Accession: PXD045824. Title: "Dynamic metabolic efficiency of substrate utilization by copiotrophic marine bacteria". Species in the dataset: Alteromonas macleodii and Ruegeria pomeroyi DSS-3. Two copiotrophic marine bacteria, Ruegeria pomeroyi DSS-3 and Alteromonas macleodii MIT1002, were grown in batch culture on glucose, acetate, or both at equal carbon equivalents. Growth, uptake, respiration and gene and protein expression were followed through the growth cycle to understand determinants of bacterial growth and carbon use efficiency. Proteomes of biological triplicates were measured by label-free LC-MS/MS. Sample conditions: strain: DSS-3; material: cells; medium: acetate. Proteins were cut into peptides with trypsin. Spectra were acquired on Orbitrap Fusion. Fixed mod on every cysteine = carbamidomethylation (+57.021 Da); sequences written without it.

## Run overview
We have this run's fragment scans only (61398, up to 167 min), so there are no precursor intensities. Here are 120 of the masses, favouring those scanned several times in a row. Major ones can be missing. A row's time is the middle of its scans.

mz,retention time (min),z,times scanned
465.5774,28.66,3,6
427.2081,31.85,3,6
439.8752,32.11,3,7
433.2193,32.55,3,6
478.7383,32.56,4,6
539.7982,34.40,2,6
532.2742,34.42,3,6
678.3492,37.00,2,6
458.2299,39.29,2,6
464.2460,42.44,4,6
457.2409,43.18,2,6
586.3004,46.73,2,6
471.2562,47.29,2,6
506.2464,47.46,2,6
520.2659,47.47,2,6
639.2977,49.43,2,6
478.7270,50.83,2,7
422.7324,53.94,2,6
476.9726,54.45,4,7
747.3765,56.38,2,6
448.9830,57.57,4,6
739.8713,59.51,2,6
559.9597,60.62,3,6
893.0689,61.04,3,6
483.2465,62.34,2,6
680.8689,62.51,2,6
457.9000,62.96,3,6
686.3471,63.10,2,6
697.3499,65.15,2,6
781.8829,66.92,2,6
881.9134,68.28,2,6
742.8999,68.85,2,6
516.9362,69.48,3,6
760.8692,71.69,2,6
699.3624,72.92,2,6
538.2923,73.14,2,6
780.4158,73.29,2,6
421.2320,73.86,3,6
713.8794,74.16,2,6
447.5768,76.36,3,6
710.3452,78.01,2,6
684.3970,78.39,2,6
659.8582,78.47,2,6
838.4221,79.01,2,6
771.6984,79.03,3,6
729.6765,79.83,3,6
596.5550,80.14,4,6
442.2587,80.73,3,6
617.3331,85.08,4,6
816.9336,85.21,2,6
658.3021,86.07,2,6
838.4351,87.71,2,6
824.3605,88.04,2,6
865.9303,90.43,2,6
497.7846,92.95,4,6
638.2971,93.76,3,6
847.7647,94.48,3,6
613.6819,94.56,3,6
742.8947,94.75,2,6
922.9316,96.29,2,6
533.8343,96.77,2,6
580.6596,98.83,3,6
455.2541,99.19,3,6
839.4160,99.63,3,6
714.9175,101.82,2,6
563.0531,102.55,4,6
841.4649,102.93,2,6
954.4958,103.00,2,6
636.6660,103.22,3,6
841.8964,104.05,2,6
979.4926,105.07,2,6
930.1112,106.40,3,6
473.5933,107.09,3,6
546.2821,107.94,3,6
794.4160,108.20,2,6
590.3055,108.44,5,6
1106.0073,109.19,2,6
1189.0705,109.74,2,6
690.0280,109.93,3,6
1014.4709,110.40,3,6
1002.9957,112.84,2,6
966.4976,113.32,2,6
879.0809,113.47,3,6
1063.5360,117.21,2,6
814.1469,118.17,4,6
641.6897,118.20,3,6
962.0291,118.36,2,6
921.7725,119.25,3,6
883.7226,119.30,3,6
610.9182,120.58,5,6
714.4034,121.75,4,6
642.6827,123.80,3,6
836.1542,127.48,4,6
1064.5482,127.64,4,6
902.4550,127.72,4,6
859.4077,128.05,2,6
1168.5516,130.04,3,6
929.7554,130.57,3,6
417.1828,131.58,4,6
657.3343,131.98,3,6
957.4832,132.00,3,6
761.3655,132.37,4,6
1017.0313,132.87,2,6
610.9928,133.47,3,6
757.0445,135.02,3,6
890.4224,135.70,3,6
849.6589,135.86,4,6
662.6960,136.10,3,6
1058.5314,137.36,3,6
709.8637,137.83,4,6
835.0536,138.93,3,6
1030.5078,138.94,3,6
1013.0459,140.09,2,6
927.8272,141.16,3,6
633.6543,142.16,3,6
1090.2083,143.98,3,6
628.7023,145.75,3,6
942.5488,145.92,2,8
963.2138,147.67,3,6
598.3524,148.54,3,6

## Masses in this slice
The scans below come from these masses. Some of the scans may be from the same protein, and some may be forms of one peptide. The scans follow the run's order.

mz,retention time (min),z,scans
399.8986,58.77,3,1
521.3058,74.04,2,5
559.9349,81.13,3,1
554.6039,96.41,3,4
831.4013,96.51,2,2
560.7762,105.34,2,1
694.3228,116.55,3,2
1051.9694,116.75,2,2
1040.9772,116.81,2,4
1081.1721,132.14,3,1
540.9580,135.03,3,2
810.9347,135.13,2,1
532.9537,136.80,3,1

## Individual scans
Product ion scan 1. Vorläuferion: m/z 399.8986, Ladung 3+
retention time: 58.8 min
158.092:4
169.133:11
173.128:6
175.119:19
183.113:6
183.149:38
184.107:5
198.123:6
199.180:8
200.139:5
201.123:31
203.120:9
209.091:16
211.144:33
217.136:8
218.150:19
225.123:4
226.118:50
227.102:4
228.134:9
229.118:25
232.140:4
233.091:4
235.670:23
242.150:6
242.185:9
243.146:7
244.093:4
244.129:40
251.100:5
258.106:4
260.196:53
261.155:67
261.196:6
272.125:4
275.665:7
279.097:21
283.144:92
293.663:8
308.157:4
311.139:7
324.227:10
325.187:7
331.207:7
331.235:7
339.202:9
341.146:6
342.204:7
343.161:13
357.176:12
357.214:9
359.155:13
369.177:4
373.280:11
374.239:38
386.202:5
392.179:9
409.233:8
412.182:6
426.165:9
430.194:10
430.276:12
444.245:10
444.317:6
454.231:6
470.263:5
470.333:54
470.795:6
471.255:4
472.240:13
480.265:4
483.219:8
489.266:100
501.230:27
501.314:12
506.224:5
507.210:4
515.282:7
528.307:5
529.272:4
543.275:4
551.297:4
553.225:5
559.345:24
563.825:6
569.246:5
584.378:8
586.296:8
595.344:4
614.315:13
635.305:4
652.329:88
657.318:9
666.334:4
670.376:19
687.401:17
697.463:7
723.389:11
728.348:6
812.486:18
Candidates:
1) AADKDINPILK 99%
Protein: Inner membrane-spanning protein YciB (ispZ, Q5LTS6)
Peak identities:
y4 2+ 235.670
y2-H2O 242.185
b3 258.106
y2 260.196
b4-NH3 369.177
y3 373.280
b4 386.202
y4 470.333
y8 2+ 470.795
b5-H2O 483.219
b5 501.230
y9 2+ 528.307
y10 2+ 563.825
y5 584.378
b6 614.315
y6 697.463
y7 812.486
Further peaks fit a co-eluting peptide: LQDLIAK, 2+, precursor 400.75. Ions: y2 218.150, b2 242.150, y3 331.235, b3 357.176, y4 444.317, b4 470.263, y5 559.345, y6 687.401

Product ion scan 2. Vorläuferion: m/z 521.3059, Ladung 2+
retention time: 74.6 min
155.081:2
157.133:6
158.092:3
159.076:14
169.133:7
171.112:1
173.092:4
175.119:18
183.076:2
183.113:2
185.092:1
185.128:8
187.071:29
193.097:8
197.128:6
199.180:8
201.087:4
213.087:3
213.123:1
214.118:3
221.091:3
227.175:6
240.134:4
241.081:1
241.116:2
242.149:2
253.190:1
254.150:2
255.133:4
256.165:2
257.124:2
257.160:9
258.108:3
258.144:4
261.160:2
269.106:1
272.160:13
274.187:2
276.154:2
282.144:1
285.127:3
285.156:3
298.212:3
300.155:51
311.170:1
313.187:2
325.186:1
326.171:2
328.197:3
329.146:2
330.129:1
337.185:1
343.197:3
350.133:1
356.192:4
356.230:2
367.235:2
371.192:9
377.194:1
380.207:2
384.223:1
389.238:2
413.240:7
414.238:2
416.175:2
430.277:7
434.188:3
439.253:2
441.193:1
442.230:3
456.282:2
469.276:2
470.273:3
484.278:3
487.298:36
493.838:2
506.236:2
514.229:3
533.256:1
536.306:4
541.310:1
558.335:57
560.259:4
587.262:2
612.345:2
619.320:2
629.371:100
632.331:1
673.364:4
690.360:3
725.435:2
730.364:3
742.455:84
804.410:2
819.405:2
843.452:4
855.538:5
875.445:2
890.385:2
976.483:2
Candidates:
1) DAILAAGGVVR 99%
Protein: TRAP transporter solute receptor, DctP family (SPO2628, Q5LQ68)
Peak identities:
internal-AI-CO 157.133
y1-NH3 158.092
a2 159.076
y1 175.119
internal-AI 185.128
b2 187.071
internal-IL-CO 199.180
internal-GGV 214.118
internal-IL 227.175
internal-LAA 256.165
internal-AAGG 257.124
y2-NH3 257.160
a3 272.160
y2 274.187
b3-H2O 282.144
internal-AGGV 285.156
internal-AIL 298.212
b3 300.155
internal-LAAG 313.187
y3-NH3 356.230
b4 413.240
y4 430.277
a5 456.282
y5-NH3 470.273
b5 484.278
y5 487.298
y6-NH3 541.310
y6 558.335
y7 629.371
y8-NH3 725.435
y8 742.455
y9 855.538
Further peaks fit a co-eluting peptide: GYEALEAMR, 2+, precursor 520.25. Ions: b2 221.091, b3 350.133, y3 377.194, y4 506.236, y5 619.320, y6 690.360, y7 819.405

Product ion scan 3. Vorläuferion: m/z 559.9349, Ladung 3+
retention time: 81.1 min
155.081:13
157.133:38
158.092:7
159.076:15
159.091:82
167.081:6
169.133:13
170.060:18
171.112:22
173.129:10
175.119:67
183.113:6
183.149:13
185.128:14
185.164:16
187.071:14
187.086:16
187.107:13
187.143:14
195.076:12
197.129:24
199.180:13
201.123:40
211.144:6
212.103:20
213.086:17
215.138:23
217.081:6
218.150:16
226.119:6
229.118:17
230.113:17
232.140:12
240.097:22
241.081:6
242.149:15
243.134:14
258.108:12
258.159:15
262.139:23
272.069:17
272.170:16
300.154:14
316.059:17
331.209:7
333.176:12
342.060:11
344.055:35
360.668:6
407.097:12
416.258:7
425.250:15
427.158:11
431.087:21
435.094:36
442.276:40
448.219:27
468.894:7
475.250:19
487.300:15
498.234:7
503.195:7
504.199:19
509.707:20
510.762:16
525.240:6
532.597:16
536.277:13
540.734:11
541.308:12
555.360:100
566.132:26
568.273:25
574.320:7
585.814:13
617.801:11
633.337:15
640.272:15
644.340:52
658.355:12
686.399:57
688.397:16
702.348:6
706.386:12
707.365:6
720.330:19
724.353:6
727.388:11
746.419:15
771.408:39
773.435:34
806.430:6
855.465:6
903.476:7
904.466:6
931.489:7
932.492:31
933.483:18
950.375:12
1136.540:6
Candidates:
1) QEWVDTM(ox)KPVWDK 99%
Protein: TRAP transporter solute receptor, DctP family (SPO2628, Q5LQ68)
Peak identities:
W immonium 159.091
a2 230.113
b2-H2O 240.097
b2-NH3 241.081
b2 258.108
y2 262.139
b3-NH3 427.158
y3 448.219
y8 2+ 510.762
b4-H2O 525.240
y9-CH4SO 2+ 536.277
y9 2+ 568.273
b5-H2O 640.272
y5 644.340
y7-CH4SO 855.465

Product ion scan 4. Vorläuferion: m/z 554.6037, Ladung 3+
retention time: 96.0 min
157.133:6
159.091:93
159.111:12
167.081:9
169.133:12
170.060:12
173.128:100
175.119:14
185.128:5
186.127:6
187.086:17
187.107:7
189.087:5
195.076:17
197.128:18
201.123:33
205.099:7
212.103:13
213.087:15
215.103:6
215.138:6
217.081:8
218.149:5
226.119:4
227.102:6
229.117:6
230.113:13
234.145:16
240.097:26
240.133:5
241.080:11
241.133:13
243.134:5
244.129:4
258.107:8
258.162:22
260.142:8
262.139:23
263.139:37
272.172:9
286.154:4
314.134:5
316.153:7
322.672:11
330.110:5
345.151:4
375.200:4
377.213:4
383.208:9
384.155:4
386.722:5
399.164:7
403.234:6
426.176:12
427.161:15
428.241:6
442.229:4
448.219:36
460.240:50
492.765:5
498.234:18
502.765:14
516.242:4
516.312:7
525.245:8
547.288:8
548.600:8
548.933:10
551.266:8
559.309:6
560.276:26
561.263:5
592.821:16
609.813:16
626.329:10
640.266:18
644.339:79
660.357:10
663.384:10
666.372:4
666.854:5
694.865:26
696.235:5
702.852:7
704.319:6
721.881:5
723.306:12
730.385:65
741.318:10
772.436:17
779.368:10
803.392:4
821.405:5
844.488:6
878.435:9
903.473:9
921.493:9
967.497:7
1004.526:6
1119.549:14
Relative to scan 3, the neutral mass is about 15.99 Da lighter. Shared peaks include scan 3's b2, y2, y3 and y5. Shifted by that mass, divided by the ion's charge: scan 3's y8 2+ to 502.765, y9 2+ to 560.276.
Candidates:
1) QEWVDTMKPVWDK 99%
Protein: TRAP transporter solute receptor, DctP family (SPO2628, Q5LQ68)
Peak identities:
W immonium 159.091
a2 230.113
b2-H2O 240.097
b2-NH3 241.080
y2-H2O 244.129
b2 258.107
y2 262.139
y5 2+ 322.672
internal-PVW 383.208
y6 2+ 386.722
b3-H2O 426.176
b3-NH3 427.161
y3 448.219
internal-PVWD 498.234
y8 2+ 502.765
b4-H2O 525.245
y4 547.288
p-H2O 3+ 548.600
p-NH3 3+ 548.933
y9 2+ 560.276
y10 2+ 609.813
y5-H2O 626.329
b5-H2O 640.266
y5 644.339
y11 2+ 702.852
b6-H2O 741.318
y6 772.436
y7 903.473
y8 1004.526
y9 1119.549

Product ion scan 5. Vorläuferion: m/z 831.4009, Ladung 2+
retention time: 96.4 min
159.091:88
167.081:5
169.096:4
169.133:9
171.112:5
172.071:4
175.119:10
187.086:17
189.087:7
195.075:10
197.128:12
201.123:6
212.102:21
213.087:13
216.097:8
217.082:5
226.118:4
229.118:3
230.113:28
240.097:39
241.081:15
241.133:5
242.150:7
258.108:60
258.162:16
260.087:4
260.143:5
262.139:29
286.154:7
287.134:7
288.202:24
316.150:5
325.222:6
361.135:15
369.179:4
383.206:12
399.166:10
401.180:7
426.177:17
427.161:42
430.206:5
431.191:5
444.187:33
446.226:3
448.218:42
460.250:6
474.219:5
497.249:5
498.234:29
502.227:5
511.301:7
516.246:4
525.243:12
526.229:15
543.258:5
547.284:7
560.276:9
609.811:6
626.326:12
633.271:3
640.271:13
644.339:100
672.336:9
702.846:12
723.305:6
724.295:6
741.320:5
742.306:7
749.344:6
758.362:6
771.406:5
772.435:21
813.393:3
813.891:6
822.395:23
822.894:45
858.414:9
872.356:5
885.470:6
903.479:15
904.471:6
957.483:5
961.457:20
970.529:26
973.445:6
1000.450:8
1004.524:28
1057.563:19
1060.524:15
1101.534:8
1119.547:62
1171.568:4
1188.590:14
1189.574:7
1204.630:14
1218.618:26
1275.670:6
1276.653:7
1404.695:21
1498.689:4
The same neutral mass as scan 4, at another charge and at about the same time. The peaks in common include that scan's y5, y6, y7, y8, y9, y9 2+, y10 2+ and y11 2+.
Candidates:
1) QEWVDTMKPVWDK 99%
Protein: TRAP transporter solute receptor, DctP family (SPO2628, Q5LQ68)
Peak identities:
W immonium 159.091
internal-PV-CO 169.133
internal-DT-CO 189.087
internal-PV 197.128
internal-DT 217.082
a2 230.113
b2-H2O 240.097
b2-NH3 241.081
b2 258.108
internal-WV-CO 258.162
internal-MK 260.143
y2 262.139
internal-WV 286.154
internal-VDT 316.150
internal-KPV 325.222
internal-PVW 383.206
internal-WVD 401.180
b3-H2O 426.177
b3-NH3 427.161
y3-H2O 430.206
y3-NH3 431.191
b3 444.187
y3 448.218
internal-PVWD 498.234
internal-WVDT 502.227
internal-KPVW 511.301
b4-H2O 525.243
b4-NH3 526.229
b4 543.258
y4 547.284
y9 2+ 560.276
y10 2+ 609.811
y5-H2O 626.326
b5-H2O 640.271
y5 644.339
y11 2+ 702.846
b6-H2O 741.320
b6-NH3 742.306
b12-H2O 2+ 749.344
y6 772.435
p-H2O 2+ 822.395
p-NH3 2+ 822.894
b7-H2O 872.356
y7-H2O 885.470
y7 903.479
b8-H2O 1000.450
y8 1004.524
y9-H2O 1101.534
y9 1119.547
y10 1218.618
y11 1404.695

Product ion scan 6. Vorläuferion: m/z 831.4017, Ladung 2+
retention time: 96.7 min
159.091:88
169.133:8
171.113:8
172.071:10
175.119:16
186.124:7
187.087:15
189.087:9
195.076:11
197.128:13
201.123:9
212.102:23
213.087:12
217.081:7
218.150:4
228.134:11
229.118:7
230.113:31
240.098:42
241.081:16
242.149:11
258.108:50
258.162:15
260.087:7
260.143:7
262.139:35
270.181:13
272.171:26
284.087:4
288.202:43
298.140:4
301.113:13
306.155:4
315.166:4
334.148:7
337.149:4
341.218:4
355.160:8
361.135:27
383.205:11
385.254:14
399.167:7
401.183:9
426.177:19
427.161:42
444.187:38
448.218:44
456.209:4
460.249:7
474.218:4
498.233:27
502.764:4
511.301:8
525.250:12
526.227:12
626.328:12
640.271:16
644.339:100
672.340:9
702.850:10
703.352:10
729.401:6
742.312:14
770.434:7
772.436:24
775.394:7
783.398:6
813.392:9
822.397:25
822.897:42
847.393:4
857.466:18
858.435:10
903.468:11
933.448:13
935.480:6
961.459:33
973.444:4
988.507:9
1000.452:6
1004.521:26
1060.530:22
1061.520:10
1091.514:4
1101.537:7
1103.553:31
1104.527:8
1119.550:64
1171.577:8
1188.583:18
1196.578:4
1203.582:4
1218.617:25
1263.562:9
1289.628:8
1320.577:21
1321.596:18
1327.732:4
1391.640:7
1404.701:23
The same neutral mass as scan 4, at another charge. The peaks in common include scan 4's y3, y5, y6, y7, y8, y8 2+, y9 and y11 2+.
Candidates:
1) QEWVDTMKPVWDK 99%
Protein: TRAP transporter solute receptor, DctP family (SPO2628, Q5LQ68)
Peak identities:
W immonium 159.091
internal-PV-CO 169.133
internal-DT-CO 189.087
internal-PV 197.128
internal-DT 217.081
a2 230.113
b2-H2O 240.098
b2-NH3 241.081
b2 258.108
internal-MK 260.143
y2 262.139
internal-PVW 383.205
internal-WVD 401.183
b3-H2O 426.177
b3-NH3 427.161
b3 444.187
y3 448.218
internal-PVWD 498.233
y8 2+ 502.764
internal-KPVW 511.301
b4-H2O 525.250
b4-NH3 526.227
y5-H2O 626.328
b5-H2O 640.271
y5 644.339
y11 2+ 702.850
y11 2+ M+1 703.352
y6 772.436
p-H2O 2+ 822.397
p-H2O 2+ M+1 822.897
y7 903.468
b8-H2O 1000.452
y8 1004.521
y9-H2O 1101.537
y9 1119.550
b10-H2O 1196.578
y10 1218.617
y11 1404.701

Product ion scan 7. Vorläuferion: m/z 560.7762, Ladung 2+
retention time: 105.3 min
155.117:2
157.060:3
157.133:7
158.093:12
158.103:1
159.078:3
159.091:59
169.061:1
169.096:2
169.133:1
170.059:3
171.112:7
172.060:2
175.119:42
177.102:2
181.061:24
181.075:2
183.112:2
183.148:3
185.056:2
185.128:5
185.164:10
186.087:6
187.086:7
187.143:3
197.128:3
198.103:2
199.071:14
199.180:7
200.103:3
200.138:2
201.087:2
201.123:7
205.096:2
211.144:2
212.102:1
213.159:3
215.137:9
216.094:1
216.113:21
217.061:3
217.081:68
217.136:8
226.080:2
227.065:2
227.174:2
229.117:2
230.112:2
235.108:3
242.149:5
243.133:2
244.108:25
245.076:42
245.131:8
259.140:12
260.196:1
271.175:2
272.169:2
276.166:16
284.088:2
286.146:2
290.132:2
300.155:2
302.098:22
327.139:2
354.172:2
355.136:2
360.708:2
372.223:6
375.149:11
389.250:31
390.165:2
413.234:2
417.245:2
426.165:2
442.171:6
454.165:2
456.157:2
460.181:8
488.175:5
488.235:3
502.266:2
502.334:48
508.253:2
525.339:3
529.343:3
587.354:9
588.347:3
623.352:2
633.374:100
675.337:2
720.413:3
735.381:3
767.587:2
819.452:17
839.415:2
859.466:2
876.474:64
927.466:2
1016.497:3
Candidates:
1) DEGWMILTR 99%
Protein: Inner membrane-spanning protein YciB (ispZ, Q5LTS6)
Peak identities:
y1-NH3 158.093
W immonium 159.091
y1 175.119
internal-LT-CO 187.143
internal-LT-H2O 197.128
internal-IL-CO 199.180
internal-LT 215.137
internal-GW-CO 216.113
a2 217.081
internal-MI-CO 217.136
b2-H2O 227.065
internal-IL 227.174
internal-GW 244.108
b2 245.076
internal-MI 245.131
y2-NH3 259.140
y2 276.166
b3-H2O 284.088
b3 302.098
y3-NH3 372.223
internal-GWM 375.149
y3 389.250
a4 460.181
b4 488.175
internal-GWMI 488.235
y4 502.334
y5 633.374
y6 819.452
y7 876.474

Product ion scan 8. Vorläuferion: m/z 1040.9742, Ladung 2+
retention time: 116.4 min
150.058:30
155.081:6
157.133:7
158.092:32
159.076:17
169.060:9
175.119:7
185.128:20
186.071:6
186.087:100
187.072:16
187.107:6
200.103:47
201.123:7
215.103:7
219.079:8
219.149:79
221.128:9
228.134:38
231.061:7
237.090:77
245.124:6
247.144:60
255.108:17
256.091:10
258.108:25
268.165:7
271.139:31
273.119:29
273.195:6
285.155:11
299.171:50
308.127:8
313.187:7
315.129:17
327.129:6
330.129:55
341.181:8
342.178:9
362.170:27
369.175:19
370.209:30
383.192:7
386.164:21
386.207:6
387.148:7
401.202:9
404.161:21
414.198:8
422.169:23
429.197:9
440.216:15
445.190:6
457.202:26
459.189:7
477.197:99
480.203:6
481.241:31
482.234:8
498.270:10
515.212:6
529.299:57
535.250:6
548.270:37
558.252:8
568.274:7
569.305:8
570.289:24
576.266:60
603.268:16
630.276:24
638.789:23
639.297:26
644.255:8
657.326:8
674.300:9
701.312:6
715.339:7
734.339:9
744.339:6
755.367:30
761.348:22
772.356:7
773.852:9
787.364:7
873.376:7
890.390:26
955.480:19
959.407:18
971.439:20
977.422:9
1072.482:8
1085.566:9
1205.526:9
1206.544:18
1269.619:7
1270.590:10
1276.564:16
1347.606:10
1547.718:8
Candidates:
1) FVDDVGQESIDAAQAINASM 99%
Protein: TRAP transporter solute receptor, DctP family (SPO2628, Q5LQ68)
Peak identities:
y1 150.058
y2-H2O 219.079
a2 219.149
y2 237.090
b2 247.144
internal-NAS-H2O 255.108
internal-DAA 258.108
internal-AAQ 271.139
internal-NAS 273.119
internal-VGQ 285.155
internal-AIN 299.171
y3 308.127
internal-QAI 313.187
internal-GQE 315.129
internal-VDD 330.129
internal-AAQA 342.178
b3 362.170
internal-AINA 370.209
internal-DAAQ 386.164
internal-DDVG 387.148
y4-H2O 404.161
internal-VGQE 414.198
y4 422.169
internal-VDDV 429.197
internal-ESID 445.190
b4-H2O 459.189
b4 477.197
y5 535.250
a5 548.270
b5-H2O 558.252
b5 576.266
b7 761.348
b8 890.390
b9-H2O 959.407
b9 977.422
b10-H2O 1072.482
b11 1205.526
b12 1276.564
b13 1347.606

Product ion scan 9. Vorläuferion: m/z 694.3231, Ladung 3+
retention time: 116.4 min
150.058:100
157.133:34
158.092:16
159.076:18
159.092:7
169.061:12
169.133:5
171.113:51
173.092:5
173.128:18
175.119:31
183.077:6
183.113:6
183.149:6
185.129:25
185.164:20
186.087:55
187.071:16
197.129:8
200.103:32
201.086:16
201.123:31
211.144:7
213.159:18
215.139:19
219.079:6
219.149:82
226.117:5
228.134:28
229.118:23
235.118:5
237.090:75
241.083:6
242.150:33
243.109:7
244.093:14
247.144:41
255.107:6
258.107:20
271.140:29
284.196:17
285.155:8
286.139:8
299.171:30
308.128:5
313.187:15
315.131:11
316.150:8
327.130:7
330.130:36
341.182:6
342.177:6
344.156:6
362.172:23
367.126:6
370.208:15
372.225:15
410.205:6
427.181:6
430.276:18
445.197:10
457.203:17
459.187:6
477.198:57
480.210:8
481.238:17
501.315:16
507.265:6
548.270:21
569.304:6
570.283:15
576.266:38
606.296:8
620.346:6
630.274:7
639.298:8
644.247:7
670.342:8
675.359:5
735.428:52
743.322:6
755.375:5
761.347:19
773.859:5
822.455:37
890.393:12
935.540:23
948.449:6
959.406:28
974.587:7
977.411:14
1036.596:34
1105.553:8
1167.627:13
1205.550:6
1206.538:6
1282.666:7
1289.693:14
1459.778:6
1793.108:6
The same neutral mass as scan 8, at another charge and at about the same time. Shared peaks include scan 8's b3, b4, b5, b7, b8, y1, y2 and y3.
Candidates:
1) FVDDVGQESIDAAQAINASM 99%
Protein: TRAP transporter solute receptor, DctP family (SPO2628, Q5LQ68)
Peak identities:
y1 150.058
y2-H2O 219.079
a2 219.149
y2 237.090
b2 247.144
internal-DAA 258.107
internal-AAQ 271.140
internal-VGQ 285.155
internal-AIN 299.171
y3 308.128
internal-QAI 313.187
internal-GQE 315.131
internal-SID 316.150
internal-VDD 330.130
internal-AAQA 342.177
b3-H2O 344.156
b3 362.172
internal-AINA 370.208
internal-ESID 445.197
b4-H2O 459.187
b4 477.198
a5 548.270
b5 576.266
y6 606.296
b7 761.347
b8 890.393
b9-H2O 959.406
Further peaks fit a co-eluting peptide: AVALGAQHILLGDAEIVAAGGQENMTLSPHAAALR, 5+, precursor 693.97. Ions: b2 171.113, y1 175.119, b3 242.150, y4 430.276, y5 501.315, y7 735.428, y8 822.455, y9 935.540, y10 1036.596, y11 1167.627

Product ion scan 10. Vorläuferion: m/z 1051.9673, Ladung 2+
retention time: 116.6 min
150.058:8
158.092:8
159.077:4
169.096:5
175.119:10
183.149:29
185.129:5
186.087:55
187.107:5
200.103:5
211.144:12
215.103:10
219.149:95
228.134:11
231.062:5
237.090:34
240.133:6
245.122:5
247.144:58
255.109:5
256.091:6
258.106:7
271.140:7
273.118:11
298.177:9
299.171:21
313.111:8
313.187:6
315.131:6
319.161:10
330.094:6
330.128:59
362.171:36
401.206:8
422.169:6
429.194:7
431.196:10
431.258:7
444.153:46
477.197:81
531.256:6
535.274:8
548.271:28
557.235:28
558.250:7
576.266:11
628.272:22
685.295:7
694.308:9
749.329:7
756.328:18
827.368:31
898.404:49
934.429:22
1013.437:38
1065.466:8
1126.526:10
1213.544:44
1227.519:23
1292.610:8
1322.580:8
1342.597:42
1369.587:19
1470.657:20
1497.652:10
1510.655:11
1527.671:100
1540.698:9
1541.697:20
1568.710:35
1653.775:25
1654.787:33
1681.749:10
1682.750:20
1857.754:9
Against scan 9, the neutral mass is about 21.97 Da heavier. Recurring here: scan 9's b2, b3, b4, b5, y1 and y2.
Candidates:
1) FVDDVGQESIDAAQAINASM plus a sodium ion in place of a proton (+21.982 Da), site not determined 90%
Protein: TRAP transporter solute receptor, DctP family (SPO2628, Q5LQ68)
Peak identities:
y1 150.058
internal-GQ-CO 158.092
internal-AS 159.077
internal-AI 185.129
internal-GQ 186.087
internal-VD-CO 187.107
internal-AQ 200.103
internal-VD 215.103
a2 219.149
internal-IN 228.134
internal-DD 231.062
y2 237.090
b2 247.144
internal-NAS-H2O 255.109
internal-QE 258.106
internal-AAQ 271.140
internal-NAS 273.118
internal-AIN 299.171
internal-QAI 313.187
internal-GQE 315.131
internal-VDD 330.128
b3 362.171
y4 422.169
internal-VDDV 429.194
b4 477.197
a5 548.271
b5-H2O 558.250
b5 576.266
y10 1013.437
y11 1126.526
y12 1213.544
b11 1227.519
y13 1342.597
b13 1369.587
y14 1470.657
b14 1497.652
y15-NH3 1510.655
y15 1527.671
b15 1568.710
a16 1653.775
a16 M+1 1654.787
b16 1681.749
b16 M+1 1682.750

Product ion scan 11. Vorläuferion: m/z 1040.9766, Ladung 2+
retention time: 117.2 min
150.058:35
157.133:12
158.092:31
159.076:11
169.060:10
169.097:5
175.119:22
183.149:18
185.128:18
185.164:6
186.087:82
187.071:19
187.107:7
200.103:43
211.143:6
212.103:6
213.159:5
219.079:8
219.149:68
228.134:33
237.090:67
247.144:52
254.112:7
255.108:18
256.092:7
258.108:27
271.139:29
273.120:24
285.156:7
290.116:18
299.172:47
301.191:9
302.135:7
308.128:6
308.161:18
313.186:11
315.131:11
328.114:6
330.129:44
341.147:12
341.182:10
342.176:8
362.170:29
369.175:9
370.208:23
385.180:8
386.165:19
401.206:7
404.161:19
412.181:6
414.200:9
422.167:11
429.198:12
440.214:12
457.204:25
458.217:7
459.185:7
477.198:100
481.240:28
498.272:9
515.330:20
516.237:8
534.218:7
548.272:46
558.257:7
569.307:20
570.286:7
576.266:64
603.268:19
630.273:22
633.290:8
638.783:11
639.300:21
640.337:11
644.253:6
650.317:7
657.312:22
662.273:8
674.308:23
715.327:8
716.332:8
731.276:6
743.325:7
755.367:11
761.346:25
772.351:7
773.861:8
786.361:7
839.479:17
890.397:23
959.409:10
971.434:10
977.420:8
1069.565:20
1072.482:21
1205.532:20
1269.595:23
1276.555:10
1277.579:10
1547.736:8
The same precursor as scan 8. Recurring here: that scan's b7, b8, b9, b11, y1, y2, y3 and y4.
Candidates:
1) FVDDVGQESIDAAQAINASM 99%
Protein: TRAP transporter solute receptor, DctP family (SPO2628, Q5LQ68)
Peak identities:
y1 150.058
y2-H2O 219.079
a2 219.149
y2 237.090
b2 247.144
internal-NAS-H2O 255.108
internal-DAA 258.108
internal-AAQ 271.139
internal-NAS 273.120
internal-VGQ 285.156
y3-H2O 290.116
internal-AIN 299.172
y3 308.128
internal-QAI 313.186
internal-GQE 315.131
internal-VDD 330.129
internal-AAQA 342.176
b3 362.170
internal-AINA 370.208
internal-DAAQ 386.165
y4-H2O 404.161
internal-VGQE 414.200
y4 422.167
internal-VDDV 429.198
b4-H2O 459.185
b4 477.198
a5 548.272
b5-H2O 558.257
b5 576.266
b6 633.290
b7 761.346
b8 890.397
b9-H2O 959.409
b9 977.420
b11 1205.532

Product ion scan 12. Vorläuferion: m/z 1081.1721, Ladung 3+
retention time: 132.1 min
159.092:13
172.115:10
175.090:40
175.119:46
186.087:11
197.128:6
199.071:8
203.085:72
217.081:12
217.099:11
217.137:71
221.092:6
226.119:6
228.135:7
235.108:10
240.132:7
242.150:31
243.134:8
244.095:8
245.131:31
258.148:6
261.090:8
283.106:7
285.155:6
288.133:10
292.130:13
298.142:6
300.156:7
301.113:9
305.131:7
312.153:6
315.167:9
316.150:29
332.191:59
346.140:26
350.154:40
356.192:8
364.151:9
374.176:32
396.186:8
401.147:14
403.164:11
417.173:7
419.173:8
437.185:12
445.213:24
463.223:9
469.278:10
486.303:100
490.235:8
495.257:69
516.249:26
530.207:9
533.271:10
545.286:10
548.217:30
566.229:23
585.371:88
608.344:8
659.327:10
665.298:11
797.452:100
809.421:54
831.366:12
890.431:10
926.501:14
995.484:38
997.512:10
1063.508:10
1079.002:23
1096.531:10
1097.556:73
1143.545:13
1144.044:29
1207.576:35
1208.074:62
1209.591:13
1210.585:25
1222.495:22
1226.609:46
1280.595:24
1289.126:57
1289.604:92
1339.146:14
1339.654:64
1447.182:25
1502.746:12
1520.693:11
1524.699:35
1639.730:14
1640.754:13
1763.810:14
Candidates:
1) MAFSEVYGALQQGVVDGQENTWSNIYGQK, carrying a sodium ion in place of a proton (+21.982 Da) at an undetermined site 90%
Protein: TRAP transporter solute receptor, DctP family (SPO2628, Q5LQ68)
Peak identities:
W immonium 159.092
a2 175.090
b2 203.085
internal-GAL 242.150
y2-NH3 258.148
internal-QGV 285.155
internal-YGA 292.130
internal-SEV-H2O 298.142
y3-NH3 315.167
internal-SEV 316.150
y3 332.191
internal-FSE-H2O 346.140
b3 350.154
internal-FSE 364.151
b4-H2O 419.173
b4 437.185
internal-FSEV 463.223
y4 495.257
b5-H2O 548.217
b5 566.229
y5 608.344
b6 665.298
y7 809.421
y14 2+ 831.366
y8 995.484
y9 1096.531
y20 2+ 1143.545
y20 2+ M+1 1144.044
y22 2+ 1207.576
y22 2+ M+1 1208.074
y10 1210.585
y23-NH3 2+ 1280.595
y23 2+ 1289.126
y11 1339.654
y13 1524.699

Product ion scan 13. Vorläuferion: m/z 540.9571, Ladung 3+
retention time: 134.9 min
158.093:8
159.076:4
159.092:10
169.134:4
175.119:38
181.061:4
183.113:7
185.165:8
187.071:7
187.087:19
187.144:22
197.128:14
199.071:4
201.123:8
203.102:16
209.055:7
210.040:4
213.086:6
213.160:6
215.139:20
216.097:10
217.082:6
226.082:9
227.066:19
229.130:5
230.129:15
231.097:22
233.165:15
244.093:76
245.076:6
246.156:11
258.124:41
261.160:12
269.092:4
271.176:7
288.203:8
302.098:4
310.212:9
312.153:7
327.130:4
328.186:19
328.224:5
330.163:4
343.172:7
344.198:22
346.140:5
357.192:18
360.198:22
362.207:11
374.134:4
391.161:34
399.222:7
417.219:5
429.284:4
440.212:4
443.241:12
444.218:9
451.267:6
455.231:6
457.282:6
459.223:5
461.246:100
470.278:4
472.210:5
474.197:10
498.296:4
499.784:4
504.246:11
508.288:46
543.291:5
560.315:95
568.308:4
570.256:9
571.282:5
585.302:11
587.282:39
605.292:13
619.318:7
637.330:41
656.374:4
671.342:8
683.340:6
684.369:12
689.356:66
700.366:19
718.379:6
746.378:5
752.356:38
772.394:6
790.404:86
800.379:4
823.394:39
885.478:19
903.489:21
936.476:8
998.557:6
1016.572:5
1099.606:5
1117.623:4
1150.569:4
Candidates:
1) DQFLTILTEVTNAR 99%
Protein: TRAP transporter solute receptor, DctP family (SPO2628, Q5LQ68)
Peak identities:
y1-NH3 158.093
y1 175.119
internal-VT-H2O 183.113
internal-LT-CO 187.144
internal-LT-H2O 197.128
internal-VT 201.123
internal-TE-CO 203.102
internal-TE-H2O 213.086
internal-LT 215.139
a2 216.097
b2-H2O 226.082
b2-NH3 227.066
y2-NH3 229.130
internal-TE 231.097
internal-FL-CO 233.165
b2 244.093
y2 246.156
internal-FL 261.160
internal-LTI-H2O 310.212
internal-TEV-H2O 312.153
internal-LTI 328.224
internal-TEV 330.163
y3-NH3 343.172
internal-FLT-H2O 344.198
y3 360.198
internal-FLT 362.207
b3-NH3 374.134
b3 391.161
y4-NH3 444.218
y4 461.246
y9-H2O 2+ 499.784
b4 504.246
y5-NH3 543.291
y5 560.315
b5-H2O 587.282
b5 605.292
y6-H2O 671.342
y6 689.356
b6-H2O 700.366
b6 718.379
y7-H2O 772.394
y7 790.404
y8-H2O 885.478
y8 903.489
y9-H2O 998.557
y9 1016.572
y10-H2O 1099.606
y10 1117.623
Further peaks fit a co-eluting peptide: AWVLDVLADEGYIR, 3+, precursor 540.62. Ions: b2 258.124, y2 288.203, b3 357.192, y3 451.267, b4 470.278, y4 508.288, b5 585.302, y5 637.330, b6 684.369, y6 752.356, y7 823.394, y8 936.476, y10 1150.569

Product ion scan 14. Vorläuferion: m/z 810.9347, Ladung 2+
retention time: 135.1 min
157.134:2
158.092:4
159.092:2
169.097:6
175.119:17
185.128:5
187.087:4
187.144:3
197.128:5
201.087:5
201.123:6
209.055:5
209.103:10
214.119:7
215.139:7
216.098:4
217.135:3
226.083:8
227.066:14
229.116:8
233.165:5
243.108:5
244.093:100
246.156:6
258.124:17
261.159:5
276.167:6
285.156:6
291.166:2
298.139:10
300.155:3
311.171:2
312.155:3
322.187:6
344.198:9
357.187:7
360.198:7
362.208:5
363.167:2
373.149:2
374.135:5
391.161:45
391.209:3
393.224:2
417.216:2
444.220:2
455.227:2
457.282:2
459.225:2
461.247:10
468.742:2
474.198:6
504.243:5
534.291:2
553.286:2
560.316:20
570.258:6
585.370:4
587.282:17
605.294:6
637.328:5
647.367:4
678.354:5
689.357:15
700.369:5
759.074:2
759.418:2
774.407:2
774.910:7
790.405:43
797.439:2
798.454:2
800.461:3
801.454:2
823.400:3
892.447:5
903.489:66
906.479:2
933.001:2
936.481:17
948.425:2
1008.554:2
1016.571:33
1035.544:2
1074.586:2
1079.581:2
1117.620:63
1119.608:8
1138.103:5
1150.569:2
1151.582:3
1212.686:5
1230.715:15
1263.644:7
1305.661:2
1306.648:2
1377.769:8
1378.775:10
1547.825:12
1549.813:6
The same neutral mass as scan 13, in a different charge state and at about the same time. Recurring here: scan 13's y3, y4, y5, y6, y7, y8, y9 and y10.
Candidates:
1) DQFLTILTEVTNAR 99%
Protein: TRAP transporter solute receptor, DctP family (SPO2628, Q5LQ68)
Peak identities:
y1-NH3 158.092
y1 175.119
internal-LT-CO 187.144
internal-LT-H2O 197.128
internal-VT 201.123
internal-LT 215.139
a2 216.098
b2-H2O 226.083
b2-NH3 227.066
internal-EV 229.116
internal-FL-CO 233.165
b2 244.093
y2 246.156
internal-FL 261.159
internal-FLT-H2O 344.198
y3 360.198
internal-FLT 362.208
a3 363.167
b3-H2O 373.149
b3-NH3 374.135
b3 391.161
y4-NH3 444.220
y4 461.247
b4 504.243
y5 560.316
b5-H2O 587.282
b5 605.294
y6 689.357
b6-H2O 700.369
y7 790.405
y8 903.489
y9 1016.571
y10 1117.620
y11-H2O 1212.686
y11 1230.715
y12 1377.769
y12 M+1 1378.775
Further peaks fit a co-eluting peptide: AWVLDVLADEGYIR, 2+, precursor 810.42. Ions: b2 258.124, y5 637.328, y8 936.481, y9 1035.544, y10 1150.569

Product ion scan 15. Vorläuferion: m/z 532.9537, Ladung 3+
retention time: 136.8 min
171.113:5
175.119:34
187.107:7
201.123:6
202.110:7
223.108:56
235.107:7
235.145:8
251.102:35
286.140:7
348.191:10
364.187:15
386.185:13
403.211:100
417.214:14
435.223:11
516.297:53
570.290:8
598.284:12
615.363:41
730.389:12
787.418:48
Candidates:
1) SYLAYVLGDVLPMR 99%
Protein: Inner membrane-spanning protein YciB (ispZ, Q5LTS6)
Peak identities:
internal-LG 171.113
y1 175.119
y3 2+ 202.110
a2 223.108
internal-AY 235.107
b2 251.102
internal-LGD 286.140
internal-YLA 348.191
b3 364.187
y3-NH3 386.185
y3 403.211
b4-H2O 417.214
b4 435.223
y4 516.297
a5 570.290
b5 598.284
y5 615.363
y6 730.389
y7 787.418

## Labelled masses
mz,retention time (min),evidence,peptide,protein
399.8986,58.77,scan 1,AADKDINPILK,ispZ
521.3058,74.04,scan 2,DAILAAGGVVR,"TRAP transporter solute receptor, DctP family (Q5LQ68)"
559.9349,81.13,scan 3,QEWVDTM(ox)KPVWDK,"TRAP transporter solute receptor, DctP family (Q5LQ68)"
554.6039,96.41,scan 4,QEWVDTMKPVWDK,"TRAP transporter solute receptor, DctP family (Q5LQ68)"
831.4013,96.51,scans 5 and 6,QEWVDTMKPVWDK,"TRAP transporter solute receptor, DctP family (Q5LQ68)"
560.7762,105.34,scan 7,DEGWMILTR,ispZ
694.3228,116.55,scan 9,FVDDVGQESIDAAQAINASM,"TRAP transporter solute receptor, DctP family (Q5LQ68)"
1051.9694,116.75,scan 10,"FVDDVGQESIDAAQAINASM and a sodium ion in place of a proton (+21.982 Da), position not fixed by the fragments","TRAP transporter solute receptor, DctP family (Q5LQ68)"
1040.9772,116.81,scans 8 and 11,FVDDVGQESIDAAQAINASM,"TRAP transporter solute receptor, DctP family (Q5LQ68)"
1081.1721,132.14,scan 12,"MAFSEVYGALQQGVVDGQENTWSNIYGQK and a sodium ion in place of a proton (+21.982 Da), position not fixed by the fragments","TRAP transporter solute receptor, DctP family (Q5LQ68)"
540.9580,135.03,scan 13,DQFLTILTEVTNAR,"TRAP transporter solute receptor, DctP family (Q5LQ68)"
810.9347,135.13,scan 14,DQFLTILTEVTNAR,"TRAP transporter solute receptor, DctP family (Q5LQ68)"
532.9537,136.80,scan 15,SYLAYVLGDVLPMR,ispZ

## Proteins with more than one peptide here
- Scans 1, 7 and 15: 3 peptides of Inner membrane-spanning protein YciB (ispZ, Q5LTS6). These scans cover residues 2-12 and 121-143 of its 203 residues.
- Scans 2, 3, 4, 5, 6, 8, 9, 10, 11, 12, 13 and 14: 5 peptides of TRAP transporter solute receptor, DctP family (SPO2628, Q5LQ68). These scans cover residues 193-221, 257-270, 283-293 and 301-333 of its 333 residues.